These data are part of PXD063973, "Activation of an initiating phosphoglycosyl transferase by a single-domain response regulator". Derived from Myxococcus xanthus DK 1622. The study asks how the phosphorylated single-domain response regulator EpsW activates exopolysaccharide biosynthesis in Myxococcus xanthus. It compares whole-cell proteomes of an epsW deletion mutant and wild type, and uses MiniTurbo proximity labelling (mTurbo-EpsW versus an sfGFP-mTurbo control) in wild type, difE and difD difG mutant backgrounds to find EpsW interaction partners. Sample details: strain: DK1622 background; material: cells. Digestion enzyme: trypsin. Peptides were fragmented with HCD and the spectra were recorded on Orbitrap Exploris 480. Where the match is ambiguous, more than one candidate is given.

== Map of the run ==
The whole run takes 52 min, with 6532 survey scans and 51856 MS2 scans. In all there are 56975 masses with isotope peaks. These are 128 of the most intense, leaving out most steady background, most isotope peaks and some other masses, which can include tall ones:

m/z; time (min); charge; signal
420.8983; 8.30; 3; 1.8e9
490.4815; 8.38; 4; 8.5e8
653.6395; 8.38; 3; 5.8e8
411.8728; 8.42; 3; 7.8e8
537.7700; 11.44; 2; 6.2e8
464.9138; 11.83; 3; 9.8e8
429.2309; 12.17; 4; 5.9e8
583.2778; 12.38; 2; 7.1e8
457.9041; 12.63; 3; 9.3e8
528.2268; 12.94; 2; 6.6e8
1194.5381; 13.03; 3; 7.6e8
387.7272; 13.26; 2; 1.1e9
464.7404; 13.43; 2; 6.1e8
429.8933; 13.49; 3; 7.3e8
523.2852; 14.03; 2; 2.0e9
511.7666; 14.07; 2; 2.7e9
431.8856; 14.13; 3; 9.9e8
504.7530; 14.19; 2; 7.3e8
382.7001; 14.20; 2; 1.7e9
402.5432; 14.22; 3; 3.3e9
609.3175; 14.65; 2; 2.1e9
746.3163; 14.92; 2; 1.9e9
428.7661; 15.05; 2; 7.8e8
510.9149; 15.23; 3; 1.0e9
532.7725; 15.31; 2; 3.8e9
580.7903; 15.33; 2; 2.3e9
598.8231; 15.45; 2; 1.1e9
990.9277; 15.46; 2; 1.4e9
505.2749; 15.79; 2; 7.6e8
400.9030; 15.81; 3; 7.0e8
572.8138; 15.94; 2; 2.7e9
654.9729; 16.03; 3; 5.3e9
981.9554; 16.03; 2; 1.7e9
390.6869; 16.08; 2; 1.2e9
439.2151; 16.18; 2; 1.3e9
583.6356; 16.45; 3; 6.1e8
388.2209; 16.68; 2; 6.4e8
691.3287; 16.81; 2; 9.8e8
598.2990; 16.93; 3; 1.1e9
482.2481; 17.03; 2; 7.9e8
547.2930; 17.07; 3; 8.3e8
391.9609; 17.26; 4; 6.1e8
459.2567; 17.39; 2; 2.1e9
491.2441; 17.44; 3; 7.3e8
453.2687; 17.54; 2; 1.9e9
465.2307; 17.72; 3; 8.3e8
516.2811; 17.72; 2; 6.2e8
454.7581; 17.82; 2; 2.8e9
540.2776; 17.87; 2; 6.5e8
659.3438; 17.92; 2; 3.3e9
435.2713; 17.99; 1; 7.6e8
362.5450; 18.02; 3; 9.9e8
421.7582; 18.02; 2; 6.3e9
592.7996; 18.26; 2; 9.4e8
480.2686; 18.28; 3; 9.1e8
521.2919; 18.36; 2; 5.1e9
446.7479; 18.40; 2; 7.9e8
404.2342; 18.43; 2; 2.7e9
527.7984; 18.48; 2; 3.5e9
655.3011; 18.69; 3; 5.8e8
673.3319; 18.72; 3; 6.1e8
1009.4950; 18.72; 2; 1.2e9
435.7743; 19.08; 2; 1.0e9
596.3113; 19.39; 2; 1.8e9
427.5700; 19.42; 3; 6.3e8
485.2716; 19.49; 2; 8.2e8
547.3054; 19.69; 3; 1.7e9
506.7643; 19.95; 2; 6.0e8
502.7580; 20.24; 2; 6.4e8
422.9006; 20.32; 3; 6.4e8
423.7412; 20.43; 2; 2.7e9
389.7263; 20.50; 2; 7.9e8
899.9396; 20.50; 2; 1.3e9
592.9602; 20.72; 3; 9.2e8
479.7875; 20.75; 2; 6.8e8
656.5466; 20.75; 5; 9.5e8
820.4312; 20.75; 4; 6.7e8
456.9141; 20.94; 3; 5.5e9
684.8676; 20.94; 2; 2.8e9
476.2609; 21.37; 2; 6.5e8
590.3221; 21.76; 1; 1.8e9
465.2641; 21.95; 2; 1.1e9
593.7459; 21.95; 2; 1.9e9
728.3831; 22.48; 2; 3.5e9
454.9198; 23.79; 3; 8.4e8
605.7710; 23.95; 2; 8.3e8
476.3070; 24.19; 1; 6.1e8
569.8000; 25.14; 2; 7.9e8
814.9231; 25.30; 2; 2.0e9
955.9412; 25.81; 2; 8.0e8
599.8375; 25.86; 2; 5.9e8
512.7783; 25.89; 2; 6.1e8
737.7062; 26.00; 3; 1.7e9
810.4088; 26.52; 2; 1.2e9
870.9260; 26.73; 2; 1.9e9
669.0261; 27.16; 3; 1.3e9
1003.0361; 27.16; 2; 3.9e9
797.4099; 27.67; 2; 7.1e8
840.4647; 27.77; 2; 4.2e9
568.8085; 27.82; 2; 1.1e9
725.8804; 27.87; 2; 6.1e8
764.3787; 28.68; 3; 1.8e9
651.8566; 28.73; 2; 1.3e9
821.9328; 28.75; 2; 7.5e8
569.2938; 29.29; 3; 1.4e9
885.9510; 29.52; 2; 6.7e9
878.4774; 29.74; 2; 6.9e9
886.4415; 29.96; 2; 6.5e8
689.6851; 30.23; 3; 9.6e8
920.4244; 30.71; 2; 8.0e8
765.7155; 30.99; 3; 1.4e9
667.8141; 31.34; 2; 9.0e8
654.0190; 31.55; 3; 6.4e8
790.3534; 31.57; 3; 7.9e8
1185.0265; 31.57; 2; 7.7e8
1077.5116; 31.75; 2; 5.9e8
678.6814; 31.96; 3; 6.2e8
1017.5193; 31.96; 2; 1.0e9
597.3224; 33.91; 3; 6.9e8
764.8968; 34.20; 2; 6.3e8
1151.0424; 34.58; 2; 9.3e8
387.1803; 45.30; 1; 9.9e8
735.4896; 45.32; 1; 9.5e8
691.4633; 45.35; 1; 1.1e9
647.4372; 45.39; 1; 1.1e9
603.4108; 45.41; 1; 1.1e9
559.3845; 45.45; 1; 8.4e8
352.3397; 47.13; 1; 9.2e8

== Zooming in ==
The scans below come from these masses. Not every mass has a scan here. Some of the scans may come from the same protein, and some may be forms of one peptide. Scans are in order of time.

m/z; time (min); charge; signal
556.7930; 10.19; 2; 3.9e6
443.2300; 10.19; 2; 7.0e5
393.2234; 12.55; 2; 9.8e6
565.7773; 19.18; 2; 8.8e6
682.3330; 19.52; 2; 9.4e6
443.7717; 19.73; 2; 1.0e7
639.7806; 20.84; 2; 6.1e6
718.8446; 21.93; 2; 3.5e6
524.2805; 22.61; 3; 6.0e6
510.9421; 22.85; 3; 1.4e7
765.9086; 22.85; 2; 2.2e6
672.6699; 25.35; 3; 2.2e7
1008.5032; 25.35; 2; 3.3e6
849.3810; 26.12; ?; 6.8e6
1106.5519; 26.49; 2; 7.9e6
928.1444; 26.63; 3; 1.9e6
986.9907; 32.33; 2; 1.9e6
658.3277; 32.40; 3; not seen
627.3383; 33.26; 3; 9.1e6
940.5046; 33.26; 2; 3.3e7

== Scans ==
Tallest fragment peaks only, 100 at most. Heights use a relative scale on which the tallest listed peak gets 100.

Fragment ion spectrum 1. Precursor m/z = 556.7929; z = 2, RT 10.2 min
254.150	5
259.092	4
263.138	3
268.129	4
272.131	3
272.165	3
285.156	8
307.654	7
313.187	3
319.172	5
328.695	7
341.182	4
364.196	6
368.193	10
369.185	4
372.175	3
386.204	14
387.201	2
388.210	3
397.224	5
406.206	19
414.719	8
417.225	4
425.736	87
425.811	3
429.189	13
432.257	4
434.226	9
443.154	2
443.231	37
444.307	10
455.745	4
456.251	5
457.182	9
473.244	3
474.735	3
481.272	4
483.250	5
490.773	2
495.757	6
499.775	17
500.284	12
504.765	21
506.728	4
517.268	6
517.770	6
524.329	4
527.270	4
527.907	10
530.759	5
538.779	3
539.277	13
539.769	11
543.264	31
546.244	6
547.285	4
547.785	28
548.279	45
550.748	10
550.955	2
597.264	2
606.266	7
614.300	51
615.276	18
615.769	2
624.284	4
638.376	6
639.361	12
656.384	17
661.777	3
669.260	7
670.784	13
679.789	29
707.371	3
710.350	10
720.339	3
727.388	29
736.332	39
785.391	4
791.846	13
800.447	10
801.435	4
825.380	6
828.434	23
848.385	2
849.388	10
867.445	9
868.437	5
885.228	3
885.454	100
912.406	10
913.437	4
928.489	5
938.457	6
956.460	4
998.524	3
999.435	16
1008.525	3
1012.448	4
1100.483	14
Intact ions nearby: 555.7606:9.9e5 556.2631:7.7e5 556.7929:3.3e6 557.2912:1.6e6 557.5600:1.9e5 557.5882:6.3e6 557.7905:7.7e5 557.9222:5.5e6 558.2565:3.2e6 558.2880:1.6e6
Assignments:
m/z 319.172: y3+
m/z 406.206: y4+
m/z 543.264: y5+
m/z 272.131: y5++
m/z 614.300: y6+
m/z 307.654: y6++
m/z 727.388: y7+
m/z 364.196: y7++
m/z 828.434: y8+
m/z 414.719: y8++
m/z 885.454: y9+
m/z 443.231: y9++
m/z 499.775: y10++
m/z 285.156: b3+
m/z 386.204: b4+
m/z 938.457: b10+
m/z 710.350: y7-NH3+
m/z 867.445: y9-H2O+
m/z 868.437: y9-NH3+
m/z 434.226: y9-H2O++
m/z 490.773: y10-H2O++
m/z 268.129: b3-NH3+
m/z 368.193: b4-H2O+
m/z 481.272: b5-H2O+
m/z 547.785: p-H2O++
m/z 548.279: p-NH3++
Call: NLGTIAHSGSR
Chance of being right: 0.99
Source protein: Chaperone protein HtpG (htpG, Q1CZI7)
Probably mixed in: AQIEETSSDYDREK (3+, m/z 557.59): b3+ 313.187, y3+ 432.257, y4+ 547.285, y7+ 912.406, y8+ 999.435, y9+ 1100.483

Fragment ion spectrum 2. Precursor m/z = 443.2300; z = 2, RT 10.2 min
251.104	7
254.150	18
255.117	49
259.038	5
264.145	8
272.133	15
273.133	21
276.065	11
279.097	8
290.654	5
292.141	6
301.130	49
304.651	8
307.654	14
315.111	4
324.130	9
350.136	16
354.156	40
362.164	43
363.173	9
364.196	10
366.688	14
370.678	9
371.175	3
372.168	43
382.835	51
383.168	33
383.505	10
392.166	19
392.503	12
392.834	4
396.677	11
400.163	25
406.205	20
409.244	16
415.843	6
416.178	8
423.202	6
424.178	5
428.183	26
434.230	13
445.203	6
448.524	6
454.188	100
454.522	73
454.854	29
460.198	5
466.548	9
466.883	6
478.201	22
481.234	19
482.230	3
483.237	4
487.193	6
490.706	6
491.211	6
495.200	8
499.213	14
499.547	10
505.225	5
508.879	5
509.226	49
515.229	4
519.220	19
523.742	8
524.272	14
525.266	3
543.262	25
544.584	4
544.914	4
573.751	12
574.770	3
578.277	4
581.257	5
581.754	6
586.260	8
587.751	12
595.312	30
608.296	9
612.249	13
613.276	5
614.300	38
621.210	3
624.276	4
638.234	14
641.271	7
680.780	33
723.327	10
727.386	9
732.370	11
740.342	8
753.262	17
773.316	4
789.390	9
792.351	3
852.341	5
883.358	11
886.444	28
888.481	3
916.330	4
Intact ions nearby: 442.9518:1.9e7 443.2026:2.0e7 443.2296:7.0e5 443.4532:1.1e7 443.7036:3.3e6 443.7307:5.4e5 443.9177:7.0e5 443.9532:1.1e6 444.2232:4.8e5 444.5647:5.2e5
Compared with scan 1, the neutral mass is about 227.13 Da lighter. Recurring here: that scan's y4+, y5+, y5++, y6+, y6++, y7+ and y7++.
Assignments:
m/z 406.205: y4+
m/z 543.262: y5+
m/z 272.133: y5++
m/z 614.300: y6+
m/z 307.654: y6++
m/z 727.386: y7+
m/z 364.196: y7++
m/z 254.150: b3-H2O+
m/z 434.230: p-H2O++
Call: GTIAHSGSR
Chance of being right: 0.50
Not ruled out: none of these [0.50]
Source protein: Chaperone protein HtpG (htpG, Q1CZI7), if the peptide is right

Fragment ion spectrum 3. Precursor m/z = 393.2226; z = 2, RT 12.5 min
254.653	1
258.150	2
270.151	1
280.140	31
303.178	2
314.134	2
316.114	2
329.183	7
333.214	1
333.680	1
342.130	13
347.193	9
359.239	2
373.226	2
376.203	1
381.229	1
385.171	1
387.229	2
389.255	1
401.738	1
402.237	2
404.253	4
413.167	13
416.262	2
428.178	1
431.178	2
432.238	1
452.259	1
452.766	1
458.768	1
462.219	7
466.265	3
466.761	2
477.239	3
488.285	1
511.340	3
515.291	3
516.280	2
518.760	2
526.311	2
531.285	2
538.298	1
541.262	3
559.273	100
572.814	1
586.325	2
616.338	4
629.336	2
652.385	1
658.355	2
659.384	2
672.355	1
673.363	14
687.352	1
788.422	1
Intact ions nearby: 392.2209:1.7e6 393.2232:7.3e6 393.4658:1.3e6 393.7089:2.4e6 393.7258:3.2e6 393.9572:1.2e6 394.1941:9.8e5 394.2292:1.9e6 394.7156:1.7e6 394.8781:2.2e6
Assignments:
m/z 347.193: y3+
m/z 462.219: y4+
m/z 559.273: y5+
m/z 280.140: y5++
m/z 672.355: y6+
m/z 329.183: y3-H2O+
m/z 541.262: y5-H2O+
m/z 316.114: int. DEA
m/z 342.130: int. PDE
m/z 413.167: int. PDEA
Call: LIPDEAK
Chance of being right: 0.95
Source protein: Chaperone protein HtpG (htpG, Q1CZI7)

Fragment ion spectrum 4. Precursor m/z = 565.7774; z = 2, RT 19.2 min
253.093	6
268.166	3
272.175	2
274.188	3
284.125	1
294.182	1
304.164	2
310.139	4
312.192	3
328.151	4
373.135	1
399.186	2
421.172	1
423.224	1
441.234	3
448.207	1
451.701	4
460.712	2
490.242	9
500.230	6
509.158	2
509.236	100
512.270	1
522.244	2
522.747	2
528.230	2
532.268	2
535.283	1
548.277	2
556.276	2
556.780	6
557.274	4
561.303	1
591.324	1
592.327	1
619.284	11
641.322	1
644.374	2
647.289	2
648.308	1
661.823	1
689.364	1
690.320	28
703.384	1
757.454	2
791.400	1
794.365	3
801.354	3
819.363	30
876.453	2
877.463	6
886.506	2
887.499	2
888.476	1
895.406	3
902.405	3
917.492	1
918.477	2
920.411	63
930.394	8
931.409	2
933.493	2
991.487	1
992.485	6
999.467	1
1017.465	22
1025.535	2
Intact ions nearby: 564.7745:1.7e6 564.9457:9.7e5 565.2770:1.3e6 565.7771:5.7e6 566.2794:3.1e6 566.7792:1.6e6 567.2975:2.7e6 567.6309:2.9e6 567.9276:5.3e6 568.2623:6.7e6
Assignments:
m/z 304.164: y2+
m/z 490.242: y3+
m/z 619.284: y4+
m/z 690.320: y5+
m/z 819.363: y6+
m/z 920.411: y7+
m/z 460.712: y7++
m/z 1017.465: y8+
m/z 509.236: y8++
m/z 312.192: b3+
m/z 441.234: b4+
m/z 512.270: b5+
m/z 641.322: b6+
m/z 801.354: y6-H2O+
m/z 902.405: y7-H2O+
m/z 451.701: y7-H2O++
m/z 500.230: y8-H2O++
m/z 294.182: b3-H2O+
m/z 423.224: b4-H2O+
m/z 310.139: int. PTE-H2O
m/z 328.151: int. PTE
m/z 399.186: int. PTEA
m/z 528.230: int. PTEAE
Call: LPTEAEWER
Chance of being right: 0.99
Source protein: Sulfatase-modifying factor enzyme-like domain-containing protein (MXAN_3455, Q1D6S1)

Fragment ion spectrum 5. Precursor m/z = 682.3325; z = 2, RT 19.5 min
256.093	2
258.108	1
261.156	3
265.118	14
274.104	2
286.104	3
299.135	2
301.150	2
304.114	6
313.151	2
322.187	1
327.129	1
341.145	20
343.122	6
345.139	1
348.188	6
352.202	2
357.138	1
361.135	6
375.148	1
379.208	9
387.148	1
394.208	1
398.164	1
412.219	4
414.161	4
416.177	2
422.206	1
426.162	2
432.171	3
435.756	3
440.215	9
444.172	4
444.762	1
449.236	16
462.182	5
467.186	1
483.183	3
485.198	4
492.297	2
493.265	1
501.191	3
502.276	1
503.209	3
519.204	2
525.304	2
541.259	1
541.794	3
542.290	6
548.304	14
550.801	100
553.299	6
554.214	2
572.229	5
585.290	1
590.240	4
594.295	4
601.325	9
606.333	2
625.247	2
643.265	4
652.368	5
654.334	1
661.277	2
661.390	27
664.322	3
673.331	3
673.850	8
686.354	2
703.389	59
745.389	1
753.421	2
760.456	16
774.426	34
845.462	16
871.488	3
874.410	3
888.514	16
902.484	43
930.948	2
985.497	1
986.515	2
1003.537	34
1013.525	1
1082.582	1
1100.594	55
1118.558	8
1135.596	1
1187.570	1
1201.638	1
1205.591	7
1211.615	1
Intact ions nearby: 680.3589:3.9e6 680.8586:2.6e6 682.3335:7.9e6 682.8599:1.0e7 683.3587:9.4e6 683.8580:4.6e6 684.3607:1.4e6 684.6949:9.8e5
Assignments:
m/z 322.187: y2+
m/z 379.208: y3+
m/z 492.297: y4+
m/z 606.333: y5+
m/z 703.389: y6+
m/z 774.426: y7+
m/z 845.462: y8+
m/z 902.484: y9+
m/z 1003.537: y10+
m/z 1118.558: y11+
m/z 1205.591: y12+
m/z 361.135: b4+
m/z 462.182: b5+
m/z 519.204: b6+
m/z 590.240: b7+
m/z 661.277: b8+
m/z 493.265: y10-H2O++
m/z 1187.570: y12-H2O+
m/z 594.295: y12-H2O++
m/z 343.122: b4-H2O+
m/z 444.172: b5-H2O+
m/z 501.191: b6-H2O+
m/z 572.229: b7-H2O+
m/z 643.265: b8-H2O+
m/z 673.331: p-H2O++
m/z 256.093: int. ASD-H2O
m/z 274.104: int. ASD
m/z 286.104: int. SDT-H2O
m/z 301.150: int. TGAA
m/z 304.114: int. SDT
m/z 345.139: int. DTGA
m/z 375.148: int. ASDT
Call: SASDTGAAPNIGFR
Chance of being right: 0.99
Source protein: Sulfatase-modifying factor enzyme-like domain-containing protein (MXAN_3455, Q1D6S1)
Probably mixed in: YTPDQVLVTSGGK (2+, m/z 682.86): y3+ 261.156, b2+ 265.118, y4+ 348.188, y5+ 449.236, y6+ 548.304, y7+ 661.390, y8+ 760.456, y9+ 888.514, y11+ 1100.594, y12+ 1201.638

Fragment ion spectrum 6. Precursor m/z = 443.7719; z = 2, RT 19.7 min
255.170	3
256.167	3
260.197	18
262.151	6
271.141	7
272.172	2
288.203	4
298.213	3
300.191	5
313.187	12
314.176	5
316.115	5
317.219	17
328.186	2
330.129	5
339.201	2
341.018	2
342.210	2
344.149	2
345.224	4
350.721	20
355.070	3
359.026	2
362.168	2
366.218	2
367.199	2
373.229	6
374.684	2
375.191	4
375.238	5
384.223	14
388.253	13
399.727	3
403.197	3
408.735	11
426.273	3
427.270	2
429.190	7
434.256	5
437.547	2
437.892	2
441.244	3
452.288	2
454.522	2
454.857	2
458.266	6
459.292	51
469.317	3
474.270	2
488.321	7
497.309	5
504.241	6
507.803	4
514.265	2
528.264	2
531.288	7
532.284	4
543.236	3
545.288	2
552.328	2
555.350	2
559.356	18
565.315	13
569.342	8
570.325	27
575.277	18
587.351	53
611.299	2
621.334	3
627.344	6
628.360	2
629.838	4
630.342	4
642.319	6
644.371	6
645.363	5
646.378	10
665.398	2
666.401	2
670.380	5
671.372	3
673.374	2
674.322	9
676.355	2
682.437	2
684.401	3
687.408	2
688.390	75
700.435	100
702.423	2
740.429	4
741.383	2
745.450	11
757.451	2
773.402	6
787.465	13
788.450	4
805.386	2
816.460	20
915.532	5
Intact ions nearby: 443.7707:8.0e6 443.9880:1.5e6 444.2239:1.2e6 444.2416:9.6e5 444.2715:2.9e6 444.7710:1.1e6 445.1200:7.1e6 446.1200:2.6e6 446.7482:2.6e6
Assignments:
m/z 317.219: y3+
m/z 388.253: y4+
m/z 459.292: y5+
m/z 587.351: y6+
m/z 700.435: y7+
m/z 350.721: y7++
m/z 300.191: b3+
m/z 570.325: b6+
m/z 740.429: b8+
m/z 342.210: y7-NH3++
m/z 665.398: b7-H2O+
m/z 256.167: int. AAL
m/z 271.141: int. QAA
m/z 313.187: int. IQA
m/z 384.223: int. IQAA
Call: SVIQAALGK
Chance of being right: 0.98
Source protein: Sulfatase-modifying factor enzyme-like domain-containing protein (MXAN_3455, Q1D6S1)
Probably mixed in: AEDVVKLAEEAR (3+, m/z 443.90): b3+ 316.115, y4+ 504.241, y5+ 575.277, y7+ 816.460

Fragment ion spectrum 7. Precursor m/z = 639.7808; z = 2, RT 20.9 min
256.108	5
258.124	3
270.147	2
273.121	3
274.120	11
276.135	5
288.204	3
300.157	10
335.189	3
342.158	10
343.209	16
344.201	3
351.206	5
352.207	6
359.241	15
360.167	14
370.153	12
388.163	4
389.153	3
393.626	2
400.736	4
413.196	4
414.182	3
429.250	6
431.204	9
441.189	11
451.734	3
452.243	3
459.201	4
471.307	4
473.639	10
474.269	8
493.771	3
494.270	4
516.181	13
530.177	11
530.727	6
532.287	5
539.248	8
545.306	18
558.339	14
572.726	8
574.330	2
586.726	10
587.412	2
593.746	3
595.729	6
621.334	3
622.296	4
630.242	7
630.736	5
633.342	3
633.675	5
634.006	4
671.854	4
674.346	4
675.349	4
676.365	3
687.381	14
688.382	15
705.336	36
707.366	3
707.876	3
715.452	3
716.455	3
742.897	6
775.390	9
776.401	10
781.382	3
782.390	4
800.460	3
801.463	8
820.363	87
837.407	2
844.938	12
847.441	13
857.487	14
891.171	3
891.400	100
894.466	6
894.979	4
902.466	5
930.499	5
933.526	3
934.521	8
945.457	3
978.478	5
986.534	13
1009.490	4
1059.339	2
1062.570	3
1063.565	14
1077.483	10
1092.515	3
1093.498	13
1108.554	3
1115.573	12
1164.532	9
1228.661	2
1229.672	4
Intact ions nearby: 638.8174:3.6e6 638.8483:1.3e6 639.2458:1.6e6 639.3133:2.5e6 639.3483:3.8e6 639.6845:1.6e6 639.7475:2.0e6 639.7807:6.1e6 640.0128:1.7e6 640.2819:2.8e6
Assignments:
m/z 288.204: y2+
m/z 359.241: y3+
m/z 474.269: y4+
m/z 545.306: y5+
m/z 705.336: y6+
m/z 820.363: y7+
m/z 891.400: y8+
m/z 1077.483: y9+
m/z 539.248: y9++
m/z 388.163: b4+
m/z 459.201: b5+
m/z 530.727: y9-NH3++
m/z 370.153: b4-H2O+
m/z 441.189: b5-H2O+
m/z 360.167: a4+
m/z 431.204: a5+
m/z 300.157: int. DAL
Call: GGSWADC[+57.0215]ADALR
Chance of being right: 0.99
Source protein: Sulfatase-modifying factor enzyme-like domain-containing protein (MXAN_3455, Q1D6S1)
Probably mixed in: KVGFAANIEEGLESKPAR (3+, m/z 639.35): y3+ 343.209, y4+ 471.307, y5+ 558.339, y6+ 687.381, b7+ 688.382, y7+ 800.460, b8+ 801.463, y8+ 857.487, y9+ 986.534, y10+ 1115.573, y11+ 1228.661

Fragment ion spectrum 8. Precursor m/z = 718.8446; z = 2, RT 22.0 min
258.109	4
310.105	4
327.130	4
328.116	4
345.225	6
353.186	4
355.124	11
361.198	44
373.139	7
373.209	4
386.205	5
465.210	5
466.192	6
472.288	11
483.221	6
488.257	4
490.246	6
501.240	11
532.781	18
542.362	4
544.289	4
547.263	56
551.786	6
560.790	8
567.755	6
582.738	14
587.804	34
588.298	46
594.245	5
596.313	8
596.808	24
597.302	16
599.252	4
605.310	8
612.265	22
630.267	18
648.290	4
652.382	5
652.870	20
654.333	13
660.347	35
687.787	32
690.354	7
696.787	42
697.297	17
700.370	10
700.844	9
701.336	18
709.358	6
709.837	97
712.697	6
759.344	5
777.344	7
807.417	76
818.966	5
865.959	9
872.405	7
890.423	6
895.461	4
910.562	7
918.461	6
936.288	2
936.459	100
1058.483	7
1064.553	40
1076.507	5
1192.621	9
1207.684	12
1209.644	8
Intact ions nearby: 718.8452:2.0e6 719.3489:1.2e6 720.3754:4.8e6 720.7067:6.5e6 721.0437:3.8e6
Assignments:
m/z 361.198: y2+
m/z 490.246: y3+
m/z 547.263: y4+
m/z 660.347: y5+
m/z 807.417: y6+
m/z 936.459: y7+
m/z 1064.553: y8+
m/z 532.781: y8++
m/z 1192.621: y9+
m/z 596.808: y9++
m/z 654.333: y10++
m/z 373.139: b3+
m/z 630.267: b5+
m/z 777.344: b6+
m/z 890.423: b7+
m/z 1076.507: b9+
m/z 918.461: y7-H2O+
m/z 587.804: y9-H2O++
m/z 588.298: y9-NH3++
m/z 355.124: b3-H2O+
m/z 483.221: b4-H2O+
m/z 612.265: b5-H2O+
m/z 759.344: b6-H2O+
m/z 872.405: b7-H2O+
m/z 1058.483: b9-H2O+
m/z 709.837: p-H2O++
m/z 386.205: int. QKE
Call: EDQKEFLGEWR
Chance of being right: 0.99
Source protein: Chaperone protein HtpG (htpG, Q1CZI7)

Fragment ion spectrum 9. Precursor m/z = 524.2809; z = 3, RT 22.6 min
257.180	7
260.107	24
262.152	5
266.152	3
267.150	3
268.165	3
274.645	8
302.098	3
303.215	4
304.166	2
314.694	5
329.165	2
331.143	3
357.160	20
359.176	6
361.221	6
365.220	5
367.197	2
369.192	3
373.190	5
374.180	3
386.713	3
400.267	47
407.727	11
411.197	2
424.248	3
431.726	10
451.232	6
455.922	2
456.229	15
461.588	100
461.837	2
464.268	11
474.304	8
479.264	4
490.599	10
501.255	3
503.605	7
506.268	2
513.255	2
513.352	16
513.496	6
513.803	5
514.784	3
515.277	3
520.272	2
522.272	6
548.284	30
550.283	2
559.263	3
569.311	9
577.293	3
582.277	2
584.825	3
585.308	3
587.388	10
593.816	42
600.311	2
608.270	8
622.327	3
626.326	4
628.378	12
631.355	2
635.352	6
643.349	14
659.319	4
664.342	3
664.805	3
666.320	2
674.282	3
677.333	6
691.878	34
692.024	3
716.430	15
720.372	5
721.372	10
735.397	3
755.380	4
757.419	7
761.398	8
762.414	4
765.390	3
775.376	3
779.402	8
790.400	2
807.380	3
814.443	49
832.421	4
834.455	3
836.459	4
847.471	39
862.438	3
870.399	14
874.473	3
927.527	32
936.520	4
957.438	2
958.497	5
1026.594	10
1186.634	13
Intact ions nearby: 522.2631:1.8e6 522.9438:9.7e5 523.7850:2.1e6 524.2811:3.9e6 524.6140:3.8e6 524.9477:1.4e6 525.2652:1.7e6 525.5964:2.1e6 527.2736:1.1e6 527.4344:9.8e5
Assignments:
m/z 303.215: y2+
m/z 400.267: y3+
m/z 513.352: y4+
m/z 257.180: y4++
m/z 628.378: y5+
m/z 314.694: y5++
m/z 757.419: y6+
m/z 814.443: y7+
m/z 407.727: y7++
m/z 927.527: y8+
m/z 464.268: y8++
m/z 1026.594: y9+
m/z 513.803: y9++
m/z 1186.634: y10+
m/z 593.816: y10++
m/z 643.349: y11++
m/z 691.878: y12++
m/z 461.588: y12+++
m/z 735.397: y13++
m/z 490.599: y13+++
m/z 585.308: y10-NH3++
m/z 367.197: b4-H2O+
m/z 302.098: int. GED
m/z 357.160: int. PVC[+57.0215]
m/z 359.176: int. VC[+57.0215]V
m/z 373.190: int. C[+57.0215]VL
m/z 456.229: int. PVC[+57.0215]V
m/z 569.311: int. PVC[+57.0215]VL
Call: TSPVC[+57.0215]VLGEDIPKR
Chance of being right: 0.99
Source protein: Sulfatase-modifying factor enzyme-like domain-containing protein (MXAN_3455, Q1D6S1)
Probably mixed in: LAHEAIGSIEPFER (3+, m/z 523.61): b4+ 451.232, y4+ 548.284, b6+ 635.352, b8+ 779.402

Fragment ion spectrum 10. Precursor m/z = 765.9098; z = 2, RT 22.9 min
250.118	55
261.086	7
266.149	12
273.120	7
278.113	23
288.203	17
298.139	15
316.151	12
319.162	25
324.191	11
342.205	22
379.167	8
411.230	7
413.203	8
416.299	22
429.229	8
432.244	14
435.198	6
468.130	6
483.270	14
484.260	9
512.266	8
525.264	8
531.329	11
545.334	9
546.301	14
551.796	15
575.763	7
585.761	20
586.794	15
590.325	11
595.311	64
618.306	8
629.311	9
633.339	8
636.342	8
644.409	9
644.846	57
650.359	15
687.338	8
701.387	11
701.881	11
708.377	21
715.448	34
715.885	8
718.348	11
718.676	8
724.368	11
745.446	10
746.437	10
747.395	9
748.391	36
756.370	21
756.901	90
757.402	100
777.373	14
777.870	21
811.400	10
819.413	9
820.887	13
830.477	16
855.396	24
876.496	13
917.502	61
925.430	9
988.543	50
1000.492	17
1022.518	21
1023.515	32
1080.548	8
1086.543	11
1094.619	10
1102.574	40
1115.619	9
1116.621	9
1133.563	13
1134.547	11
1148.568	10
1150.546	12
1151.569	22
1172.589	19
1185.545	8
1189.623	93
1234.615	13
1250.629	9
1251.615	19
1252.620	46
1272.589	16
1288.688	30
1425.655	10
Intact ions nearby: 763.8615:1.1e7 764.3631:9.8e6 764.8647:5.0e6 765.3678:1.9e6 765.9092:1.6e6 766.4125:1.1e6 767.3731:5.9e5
Assignments:
m/z 288.203: y2+
m/z 416.299: y3+
m/z 531.329: y4+
m/z 644.409: y5+
m/z 715.448: y6+
m/z 830.477: y7+
m/z 917.502: y8+
m/z 988.543: y9+
m/z 1102.574: y10+
m/z 551.796: y10++
m/z 1189.623: y11+
m/z 595.311: y11++
m/z 1288.688: y12+
m/z 644.846: y12++
m/z 701.387: y13++
m/z 342.205: b3+
m/z 429.229: b4+
m/z 1000.492: b10+
m/z 1172.589: y11-NH3+
m/z 586.794: y11-NH3++
m/z 636.342: y12-NH3++
m/z 324.191: b3-H2O+
m/z 411.230: b4-H2O+
m/z 525.264: b5-H2O+
m/z 756.901: p-H2O++
m/z 757.402: p-NH3++
m/z 273.120: int. SNA
Call: ELVSNASDALDKLR
Chance of being right: 0.99
Source protein: Chaperone protein HtpG (htpG, Q1CZI7)

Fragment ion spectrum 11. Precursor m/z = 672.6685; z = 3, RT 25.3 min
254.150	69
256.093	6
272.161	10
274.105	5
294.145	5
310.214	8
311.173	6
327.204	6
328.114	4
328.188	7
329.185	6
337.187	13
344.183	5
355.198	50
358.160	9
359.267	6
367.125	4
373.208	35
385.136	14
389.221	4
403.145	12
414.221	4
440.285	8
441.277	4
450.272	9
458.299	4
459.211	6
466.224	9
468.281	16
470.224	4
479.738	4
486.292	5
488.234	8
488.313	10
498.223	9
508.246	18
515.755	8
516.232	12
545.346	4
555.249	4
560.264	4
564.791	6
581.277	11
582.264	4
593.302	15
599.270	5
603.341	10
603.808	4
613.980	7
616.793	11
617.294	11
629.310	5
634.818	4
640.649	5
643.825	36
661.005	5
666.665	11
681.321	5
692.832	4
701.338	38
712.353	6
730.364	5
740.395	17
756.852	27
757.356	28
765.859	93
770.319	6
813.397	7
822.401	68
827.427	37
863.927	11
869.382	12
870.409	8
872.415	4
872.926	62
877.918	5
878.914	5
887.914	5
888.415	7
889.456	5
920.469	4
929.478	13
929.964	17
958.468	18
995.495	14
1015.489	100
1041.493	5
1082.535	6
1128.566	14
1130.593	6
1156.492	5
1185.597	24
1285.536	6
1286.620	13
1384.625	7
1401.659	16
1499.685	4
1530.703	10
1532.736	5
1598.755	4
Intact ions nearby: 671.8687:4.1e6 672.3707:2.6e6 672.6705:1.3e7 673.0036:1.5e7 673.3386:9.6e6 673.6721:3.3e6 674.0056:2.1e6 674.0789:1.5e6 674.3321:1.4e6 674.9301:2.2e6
Assignments:
m/z 359.267: y3+
m/z 488.313: y4+
m/z 603.341: y5+
m/z 740.395: y6+
m/z 827.427: y7+
m/z 414.221: y7++
m/z 958.468: y8+
m/z 479.738: y8++
m/z 1015.489: y9+
m/z 508.246: y9++
m/z 1128.566: y10+
m/z 564.791: y10++
m/z 1185.597: y11+
m/z 593.302: y11++
m/z 643.825: y12++
m/z 1401.659: y13+
m/z 701.338: y13++
m/z 1530.703: y14+
m/z 765.859: y14++
m/z 822.401: y15++
m/z 872.926: y16++
m/z 929.478: y17++
m/z 272.161: b3+
m/z 373.208: b4+
m/z 486.292: b5+
m/z 730.364: b7+
m/z 634.818: y12-H2O++
m/z 692.832: y13-NH3++
m/z 756.852: y14-H2O++
m/z 863.927: y16-H2O++
m/z 920.469: y17-H2O++
m/z 254.150: b3-H2O+
m/z 355.198: b4-H2O+
m/z 468.281: b5-H2O+
m/z 712.353: b7-H2O+
m/z 813.397: b8-H2O+
m/z 458.299: a5+
m/z 666.665: p-H2O+++
m/z 256.093: int. DTG-H2O
m/z 274.105: int. DTG
m/z 329.185: int. TGIG
m/z 344.183: int. TIE
m/z 358.160: int. IED
m/z 403.145: int. EDTG
m/z 459.211: int. TIED
m/z 757.356: y14-H2O++ 13C
Call: GTLTIEDTGIGMSHDELVK
Chance of being right: 0.99
Source protein: Chaperone protein HtpG (htpG, Q1CZI7)

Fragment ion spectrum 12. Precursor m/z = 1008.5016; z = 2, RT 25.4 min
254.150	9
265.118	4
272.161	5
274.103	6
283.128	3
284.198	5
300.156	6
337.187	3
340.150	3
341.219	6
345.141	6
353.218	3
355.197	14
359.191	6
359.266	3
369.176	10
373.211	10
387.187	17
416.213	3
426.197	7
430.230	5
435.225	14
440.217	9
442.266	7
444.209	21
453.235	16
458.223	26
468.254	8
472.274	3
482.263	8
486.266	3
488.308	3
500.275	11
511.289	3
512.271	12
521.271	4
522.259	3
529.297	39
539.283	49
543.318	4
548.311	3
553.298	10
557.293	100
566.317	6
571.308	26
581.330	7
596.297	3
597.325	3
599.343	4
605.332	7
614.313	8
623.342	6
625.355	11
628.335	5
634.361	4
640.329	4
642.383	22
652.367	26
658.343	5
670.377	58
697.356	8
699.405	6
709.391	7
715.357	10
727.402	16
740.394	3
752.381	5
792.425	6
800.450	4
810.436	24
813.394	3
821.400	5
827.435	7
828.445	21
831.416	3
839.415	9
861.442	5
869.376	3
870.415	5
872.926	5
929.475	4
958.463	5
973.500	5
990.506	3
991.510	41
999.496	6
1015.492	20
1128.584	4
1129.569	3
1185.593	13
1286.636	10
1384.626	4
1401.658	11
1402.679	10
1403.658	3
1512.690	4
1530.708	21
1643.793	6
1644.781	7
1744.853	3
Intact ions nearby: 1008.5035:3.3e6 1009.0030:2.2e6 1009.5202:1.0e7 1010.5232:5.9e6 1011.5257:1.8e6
Same neutral mass as scan 11, at another charge and at about the same time. Shared peaks include scan 11's y8+, y9+, y10+, y11+, y13+, y14+, y16++ and y17++.
Assignments:
m/z 359.266: y3+
m/z 488.308: y4+
m/z 740.394: y6+
m/z 827.435: y7+
m/z 958.463: y8+
m/z 1015.492: y9+
m/z 1128.584: y10+
m/z 1185.593: y11+
m/z 1286.636: y12+
m/z 1401.658: y13+
m/z 1530.708: y14+
m/z 1643.793: y15+
m/z 1744.853: y16+
m/z 872.926: y16++
m/z 929.475: y17++
m/z 272.161: b3+
m/z 373.211: b4+
m/z 831.416: b8+
m/z 1384.626: y13-NH3+
m/z 1512.690: y14-H2O+
m/z 254.150: b3-H2O+
m/z 355.197: b4-H2O+
m/z 597.325: b6-H2O+
m/z 813.394: b8-H2O+
m/z 870.415: b9-H2O+
m/z 999.496: p-H2O++
Call: GTLTIEDTGIGMSHDELVK
Chance of being right: 0.99
Source protein: Chaperone protein HtpG (htpG, Q1CZI7)

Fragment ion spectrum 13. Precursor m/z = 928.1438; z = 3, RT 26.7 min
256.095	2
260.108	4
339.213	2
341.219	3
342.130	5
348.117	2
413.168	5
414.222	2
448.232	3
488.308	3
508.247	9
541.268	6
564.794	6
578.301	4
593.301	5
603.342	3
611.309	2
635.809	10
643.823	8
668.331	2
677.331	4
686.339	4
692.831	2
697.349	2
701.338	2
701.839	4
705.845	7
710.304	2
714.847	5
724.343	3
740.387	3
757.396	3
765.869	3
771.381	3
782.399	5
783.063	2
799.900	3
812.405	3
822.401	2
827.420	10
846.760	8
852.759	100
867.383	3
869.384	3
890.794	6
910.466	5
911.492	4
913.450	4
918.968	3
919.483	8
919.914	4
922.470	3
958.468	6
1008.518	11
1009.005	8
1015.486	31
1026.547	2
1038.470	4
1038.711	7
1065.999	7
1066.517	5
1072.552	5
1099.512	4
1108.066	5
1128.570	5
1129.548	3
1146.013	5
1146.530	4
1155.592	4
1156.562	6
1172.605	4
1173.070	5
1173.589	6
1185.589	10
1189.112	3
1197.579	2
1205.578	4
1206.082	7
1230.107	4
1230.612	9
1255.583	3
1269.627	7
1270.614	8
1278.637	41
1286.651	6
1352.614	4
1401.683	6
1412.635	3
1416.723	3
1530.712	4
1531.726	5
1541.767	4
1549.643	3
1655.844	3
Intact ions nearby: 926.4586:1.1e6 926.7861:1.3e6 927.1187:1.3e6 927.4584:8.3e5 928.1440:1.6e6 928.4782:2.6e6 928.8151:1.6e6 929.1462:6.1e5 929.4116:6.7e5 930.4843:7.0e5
Against scan 12, the neutral mass is about 766.42 Da heavier. The peaks in common include scan 12's y7+, y8+, y9+, y10+, y11+, y12+, y13+ and y14+.
Assignments:
m/z 488.308: y4+
m/z 603.342: y5+
m/z 740.387: y6+
m/z 827.420: y7+
m/z 414.222: y7++
m/z 958.468: y8+
m/z 1015.486: y9+
m/z 508.247: y9++
m/z 1128.570: y10+
m/z 564.794: y10++
m/z 1185.589: y11+
m/z 593.301: y11++
m/z 1286.651: y12+
m/z 643.823: y12++
m/z 1401.683: y13+
m/z 701.338: y13++
m/z 1530.712: y14+
m/z 765.869: y14++
m/z 822.401: y15++
m/z 1008.518: y19++
m/z 1072.552: y20++
m/z 1108.066: y21++
m/z 1172.605: y22++
m/z 1230.107: y23++
m/z 1278.637: y24++
m/z 852.759: y24+++
m/z 1269.627: y12-NH3+
m/z 692.831: y13-NH3++
m/z 922.470: p-NH3+++
m/z 342.130: int. PDE
m/z 413.168: int. PDEA
m/z 1230.612: y23++ 13C
m/z 1531.726: y14+ 13C
Call: LIPDEAKGTLTIEDTGIGMSHDELVK
Chance of being right: 0.99
Source protein: Chaperone protein HtpG (htpG, Q1CZI7)

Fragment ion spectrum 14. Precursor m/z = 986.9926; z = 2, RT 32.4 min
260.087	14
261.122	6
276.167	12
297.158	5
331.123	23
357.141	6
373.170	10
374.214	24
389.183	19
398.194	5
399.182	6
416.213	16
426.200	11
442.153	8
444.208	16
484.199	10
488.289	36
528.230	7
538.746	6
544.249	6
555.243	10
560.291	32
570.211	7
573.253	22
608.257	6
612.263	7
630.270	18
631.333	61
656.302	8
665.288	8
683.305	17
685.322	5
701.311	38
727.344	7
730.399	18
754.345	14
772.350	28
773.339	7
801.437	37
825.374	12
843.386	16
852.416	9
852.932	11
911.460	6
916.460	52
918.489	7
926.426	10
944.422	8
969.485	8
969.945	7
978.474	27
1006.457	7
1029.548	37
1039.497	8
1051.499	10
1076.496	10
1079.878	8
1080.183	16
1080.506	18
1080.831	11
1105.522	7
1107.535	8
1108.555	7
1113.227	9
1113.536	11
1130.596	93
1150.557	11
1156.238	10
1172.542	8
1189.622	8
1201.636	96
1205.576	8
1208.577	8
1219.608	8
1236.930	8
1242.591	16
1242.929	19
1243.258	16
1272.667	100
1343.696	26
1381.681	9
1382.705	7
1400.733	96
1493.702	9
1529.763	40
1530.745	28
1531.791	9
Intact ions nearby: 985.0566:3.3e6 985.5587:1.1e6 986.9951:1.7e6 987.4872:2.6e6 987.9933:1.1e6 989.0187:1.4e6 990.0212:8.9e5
Assignments:
m/z 374.214: y3+
m/z 560.291: y4+
m/z 631.333: y5+
m/z 730.399: y6+
m/z 801.437: y7+
m/z 916.460: y8+
m/z 1029.548: y9+
m/z 1130.596: y10+
m/z 1201.636: y11+
m/z 1272.667: y12+
m/z 1343.696: y13+
m/z 1400.733: y14+
m/z 1529.763: y15+
m/z 331.123: b4+
m/z 444.208: b5+
m/z 573.253: b6+
m/z 630.270: b7+
m/z 701.311: b8+
m/z 772.350: b9+
m/z 843.386: b10+
m/z 944.422: b11+
m/z 1172.542: b13+
m/z 1382.705: y14-H2O+
m/z 426.200: b5-H2O+
m/z 555.243: b6-H2O+
m/z 612.263: b7-H2O+
m/z 683.305: b8-H2O+
m/z 754.345: b9-H2O+
m/z 825.374: b10-H2O+
m/z 926.426: b11-H2O+
m/z 1039.497: b12-H2O+
m/z 416.213: a5+
m/z 978.474: p-NH3++
m/z 260.087: int. SGD
m/z 373.170: int. SGDL
Call: ASGDLEGAAATLDAVAWQAR
Chance of being right: 0.99
Source protein: Sulfatase-modifying factor enzyme-like domain-containing protein (MXAN_3455, Q1D6S1)

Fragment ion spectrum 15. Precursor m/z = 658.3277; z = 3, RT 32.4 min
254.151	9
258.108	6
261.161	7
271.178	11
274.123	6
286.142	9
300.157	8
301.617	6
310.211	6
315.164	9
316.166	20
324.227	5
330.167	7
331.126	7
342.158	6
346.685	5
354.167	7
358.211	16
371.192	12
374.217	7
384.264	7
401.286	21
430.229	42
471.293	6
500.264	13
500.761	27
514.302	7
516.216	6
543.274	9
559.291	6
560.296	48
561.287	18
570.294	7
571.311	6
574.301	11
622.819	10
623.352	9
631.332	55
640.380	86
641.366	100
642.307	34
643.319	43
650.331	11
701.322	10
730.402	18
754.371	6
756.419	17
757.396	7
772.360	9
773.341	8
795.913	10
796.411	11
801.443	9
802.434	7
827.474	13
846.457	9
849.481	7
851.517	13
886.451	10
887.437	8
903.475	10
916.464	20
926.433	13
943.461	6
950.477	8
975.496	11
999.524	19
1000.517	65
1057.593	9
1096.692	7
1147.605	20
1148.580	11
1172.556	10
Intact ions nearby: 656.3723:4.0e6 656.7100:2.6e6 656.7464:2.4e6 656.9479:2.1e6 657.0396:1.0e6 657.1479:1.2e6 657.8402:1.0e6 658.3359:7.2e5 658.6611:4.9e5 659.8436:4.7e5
Same neutral mass as scan 14, in a different charge state and at about the same time. Recurring here: that scan's b9+, b13+, y3+, y4+, y5+, y6+, y7+ and y8+.
Assignments:
m/z 374.217: y3+
m/z 560.296: y4+
m/z 631.332: y5+
m/z 316.166: y5++
m/z 730.402: y6+
m/z 801.443: y7+
m/z 916.464: y8+
m/z 331.126: b4+
m/z 701.322: b8+
m/z 772.360: b9+
m/z 1172.556: b13+
m/z 543.274: y4-NH3+
m/z 926.433: b11-H2O+
m/z 258.108: int. EGA
m/z 286.142: int. GDL
m/z 300.157: int. LEG
m/z 330.167: int. TLD
m/z 371.192: int. LEGA
Call: ASGDLEGAAATLDAVAWQAR
Chance of being right: 0.90
Source protein: Sulfatase-modifying factor enzyme-like domain-containing protein (MXAN_3455, Q1D6S1)

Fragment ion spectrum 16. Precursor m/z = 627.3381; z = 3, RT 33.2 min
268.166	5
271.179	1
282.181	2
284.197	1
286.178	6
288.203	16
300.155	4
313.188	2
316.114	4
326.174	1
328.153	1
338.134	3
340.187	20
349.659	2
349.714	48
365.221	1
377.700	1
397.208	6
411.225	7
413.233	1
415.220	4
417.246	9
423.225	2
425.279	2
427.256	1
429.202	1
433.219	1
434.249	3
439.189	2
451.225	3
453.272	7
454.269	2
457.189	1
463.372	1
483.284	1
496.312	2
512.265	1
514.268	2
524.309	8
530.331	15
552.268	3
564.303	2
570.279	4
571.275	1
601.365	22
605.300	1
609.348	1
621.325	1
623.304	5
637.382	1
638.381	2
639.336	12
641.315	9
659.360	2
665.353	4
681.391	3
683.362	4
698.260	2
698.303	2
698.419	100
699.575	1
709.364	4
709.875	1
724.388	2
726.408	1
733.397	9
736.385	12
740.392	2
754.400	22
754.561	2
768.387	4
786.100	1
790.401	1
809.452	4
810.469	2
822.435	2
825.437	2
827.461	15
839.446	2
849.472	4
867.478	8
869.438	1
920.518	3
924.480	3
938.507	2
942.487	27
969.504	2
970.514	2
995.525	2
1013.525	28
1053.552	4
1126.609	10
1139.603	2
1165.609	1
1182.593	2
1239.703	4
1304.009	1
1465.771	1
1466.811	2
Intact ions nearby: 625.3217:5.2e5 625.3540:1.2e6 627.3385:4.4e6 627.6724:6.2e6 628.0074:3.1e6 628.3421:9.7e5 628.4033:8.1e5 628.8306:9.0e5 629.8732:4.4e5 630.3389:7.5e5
Assignments:
m/z 288.203: y2+
m/z 417.246: y3+
m/z 530.331: y4+
m/z 601.365: y5+
m/z 698.419: y6+
m/z 349.714: y6++
m/z 827.461: y7+
m/z 942.487: y8+
m/z 1013.525: y9+
m/z 1126.609: y10+
m/z 1239.703: y11+
m/z 1465.771: y13+
m/z 733.397: y13++
m/z 286.178: b3+
m/z 415.220: b4+
m/z 512.265: b5+
m/z 641.315: b6+
m/z 754.400: b7+
m/z 867.478: b8+
m/z 938.507: b9+
m/z 1053.552: b10+
m/z 1182.593: b11+
m/z 271.179: y2-NH3+
m/z 681.391: y6-NH3+
m/z 809.452: y7-H2O+
m/z 924.480: y8-H2O+
m/z 995.525: y9-H2O+
m/z 724.388: y13-H2O++
m/z 839.446: y15-H2O++
m/z 268.166: b3-H2O+
m/z 397.208: b4-H2O+
m/z 623.304: b6-H2O+
m/z 736.385: b7-H2O+
m/z 849.472: b8-H2O+
m/z 920.518: b9-H2O+
m/z 726.408: a7+
m/z 282.181: int. PAL
m/z 300.155: int. LAD
m/z 316.114: int. ADE
m/z 328.153: int. TEP
m/z 340.187: int. PEL
m/z 411.225: int. EPAL
m/z 427.256: int. ELLA
m/z 453.272: int. PELL
m/z 524.309: int. PELLA
m/z 639.336: int. PELLAD
Call: AITEPELLADEPALELR
Chance of being right: 0.99
Source protein: Chaperone protein HtpG (htpG, Q1CZI7)

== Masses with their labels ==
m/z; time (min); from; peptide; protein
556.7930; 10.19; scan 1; NLGTIAHSGSR; htpG
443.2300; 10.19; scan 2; GTIAHSGSR (uncertain); htpG, if the peptide is right
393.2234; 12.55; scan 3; LIPDEAK; htpG
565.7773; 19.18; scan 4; LPTEAEWER; Sulfatase-modifying factor enzyme-like domain-containing protein (Q1D6S1)
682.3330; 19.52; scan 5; SASDTGAAPNIGFR; Sulfatase-modifying factor enzyme-like domain-containing protein (Q1D6S1)
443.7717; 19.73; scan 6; SVIQAALGK; Sulfatase-modifying factor enzyme-like domain-containing protein (Q1D6S1)
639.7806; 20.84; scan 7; GGSWADC[+57.0215]ADALR; Sulfatase-modifying factor enzyme-like domain-containing protein (Q1D6S1)
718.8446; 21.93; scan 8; EDQKEFLGEWR; htpG
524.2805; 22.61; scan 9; TSPVC[+57.0215]VLGEDIPKR; Sulfatase-modifying factor enzyme-like domain-containing protein (Q1D6S1)
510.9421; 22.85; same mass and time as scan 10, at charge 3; ELVSNASDALDKLR; htpG
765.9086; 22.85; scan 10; ELVSNASDALDKLR; htpG
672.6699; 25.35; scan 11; GTLTIEDTGIGMSHDELVK; htpG
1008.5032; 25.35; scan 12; GTLTIEDTGIGMSHDELVK; htpG
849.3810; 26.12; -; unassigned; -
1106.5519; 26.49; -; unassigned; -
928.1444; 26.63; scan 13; LIPDEAKGTLTIEDTGIGMSHDELVK; htpG
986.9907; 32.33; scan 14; ASGDLEGAAATLDAVAWQAR; Sulfatase-modifying factor enzyme-like domain-containing protein (Q1D6S1)
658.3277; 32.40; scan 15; ASGDLEGAAATLDAVAWQAR; Sulfatase-modifying factor enzyme-like domain-containing protein (Q1D6S1)
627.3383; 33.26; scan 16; AITEPELLADEPALELR; htpG
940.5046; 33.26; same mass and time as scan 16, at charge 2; AITEPELLADEPALELR; htpG

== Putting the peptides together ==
- Scans 1, 3, 8, 10, 11, 12, 13 and 16: 7 peptides of Chaperone protein HtpG (htpG, Q1CZI7). These scans cover residues 39-52, 55-108 and 187-197 of its 654 residues. Scan 2 may belong here too.
- Scans 4, 5, 6, 7, 9, 14 and 15: 6 peptides of Sulfatase-modifying factor enzyme-like domain-containing protein (MXAN_3455, Q1D6S1). These scans cover residues 2-10, 16-35, 213-221, 293-306, 312-323 and 328-341 of its 349 residues.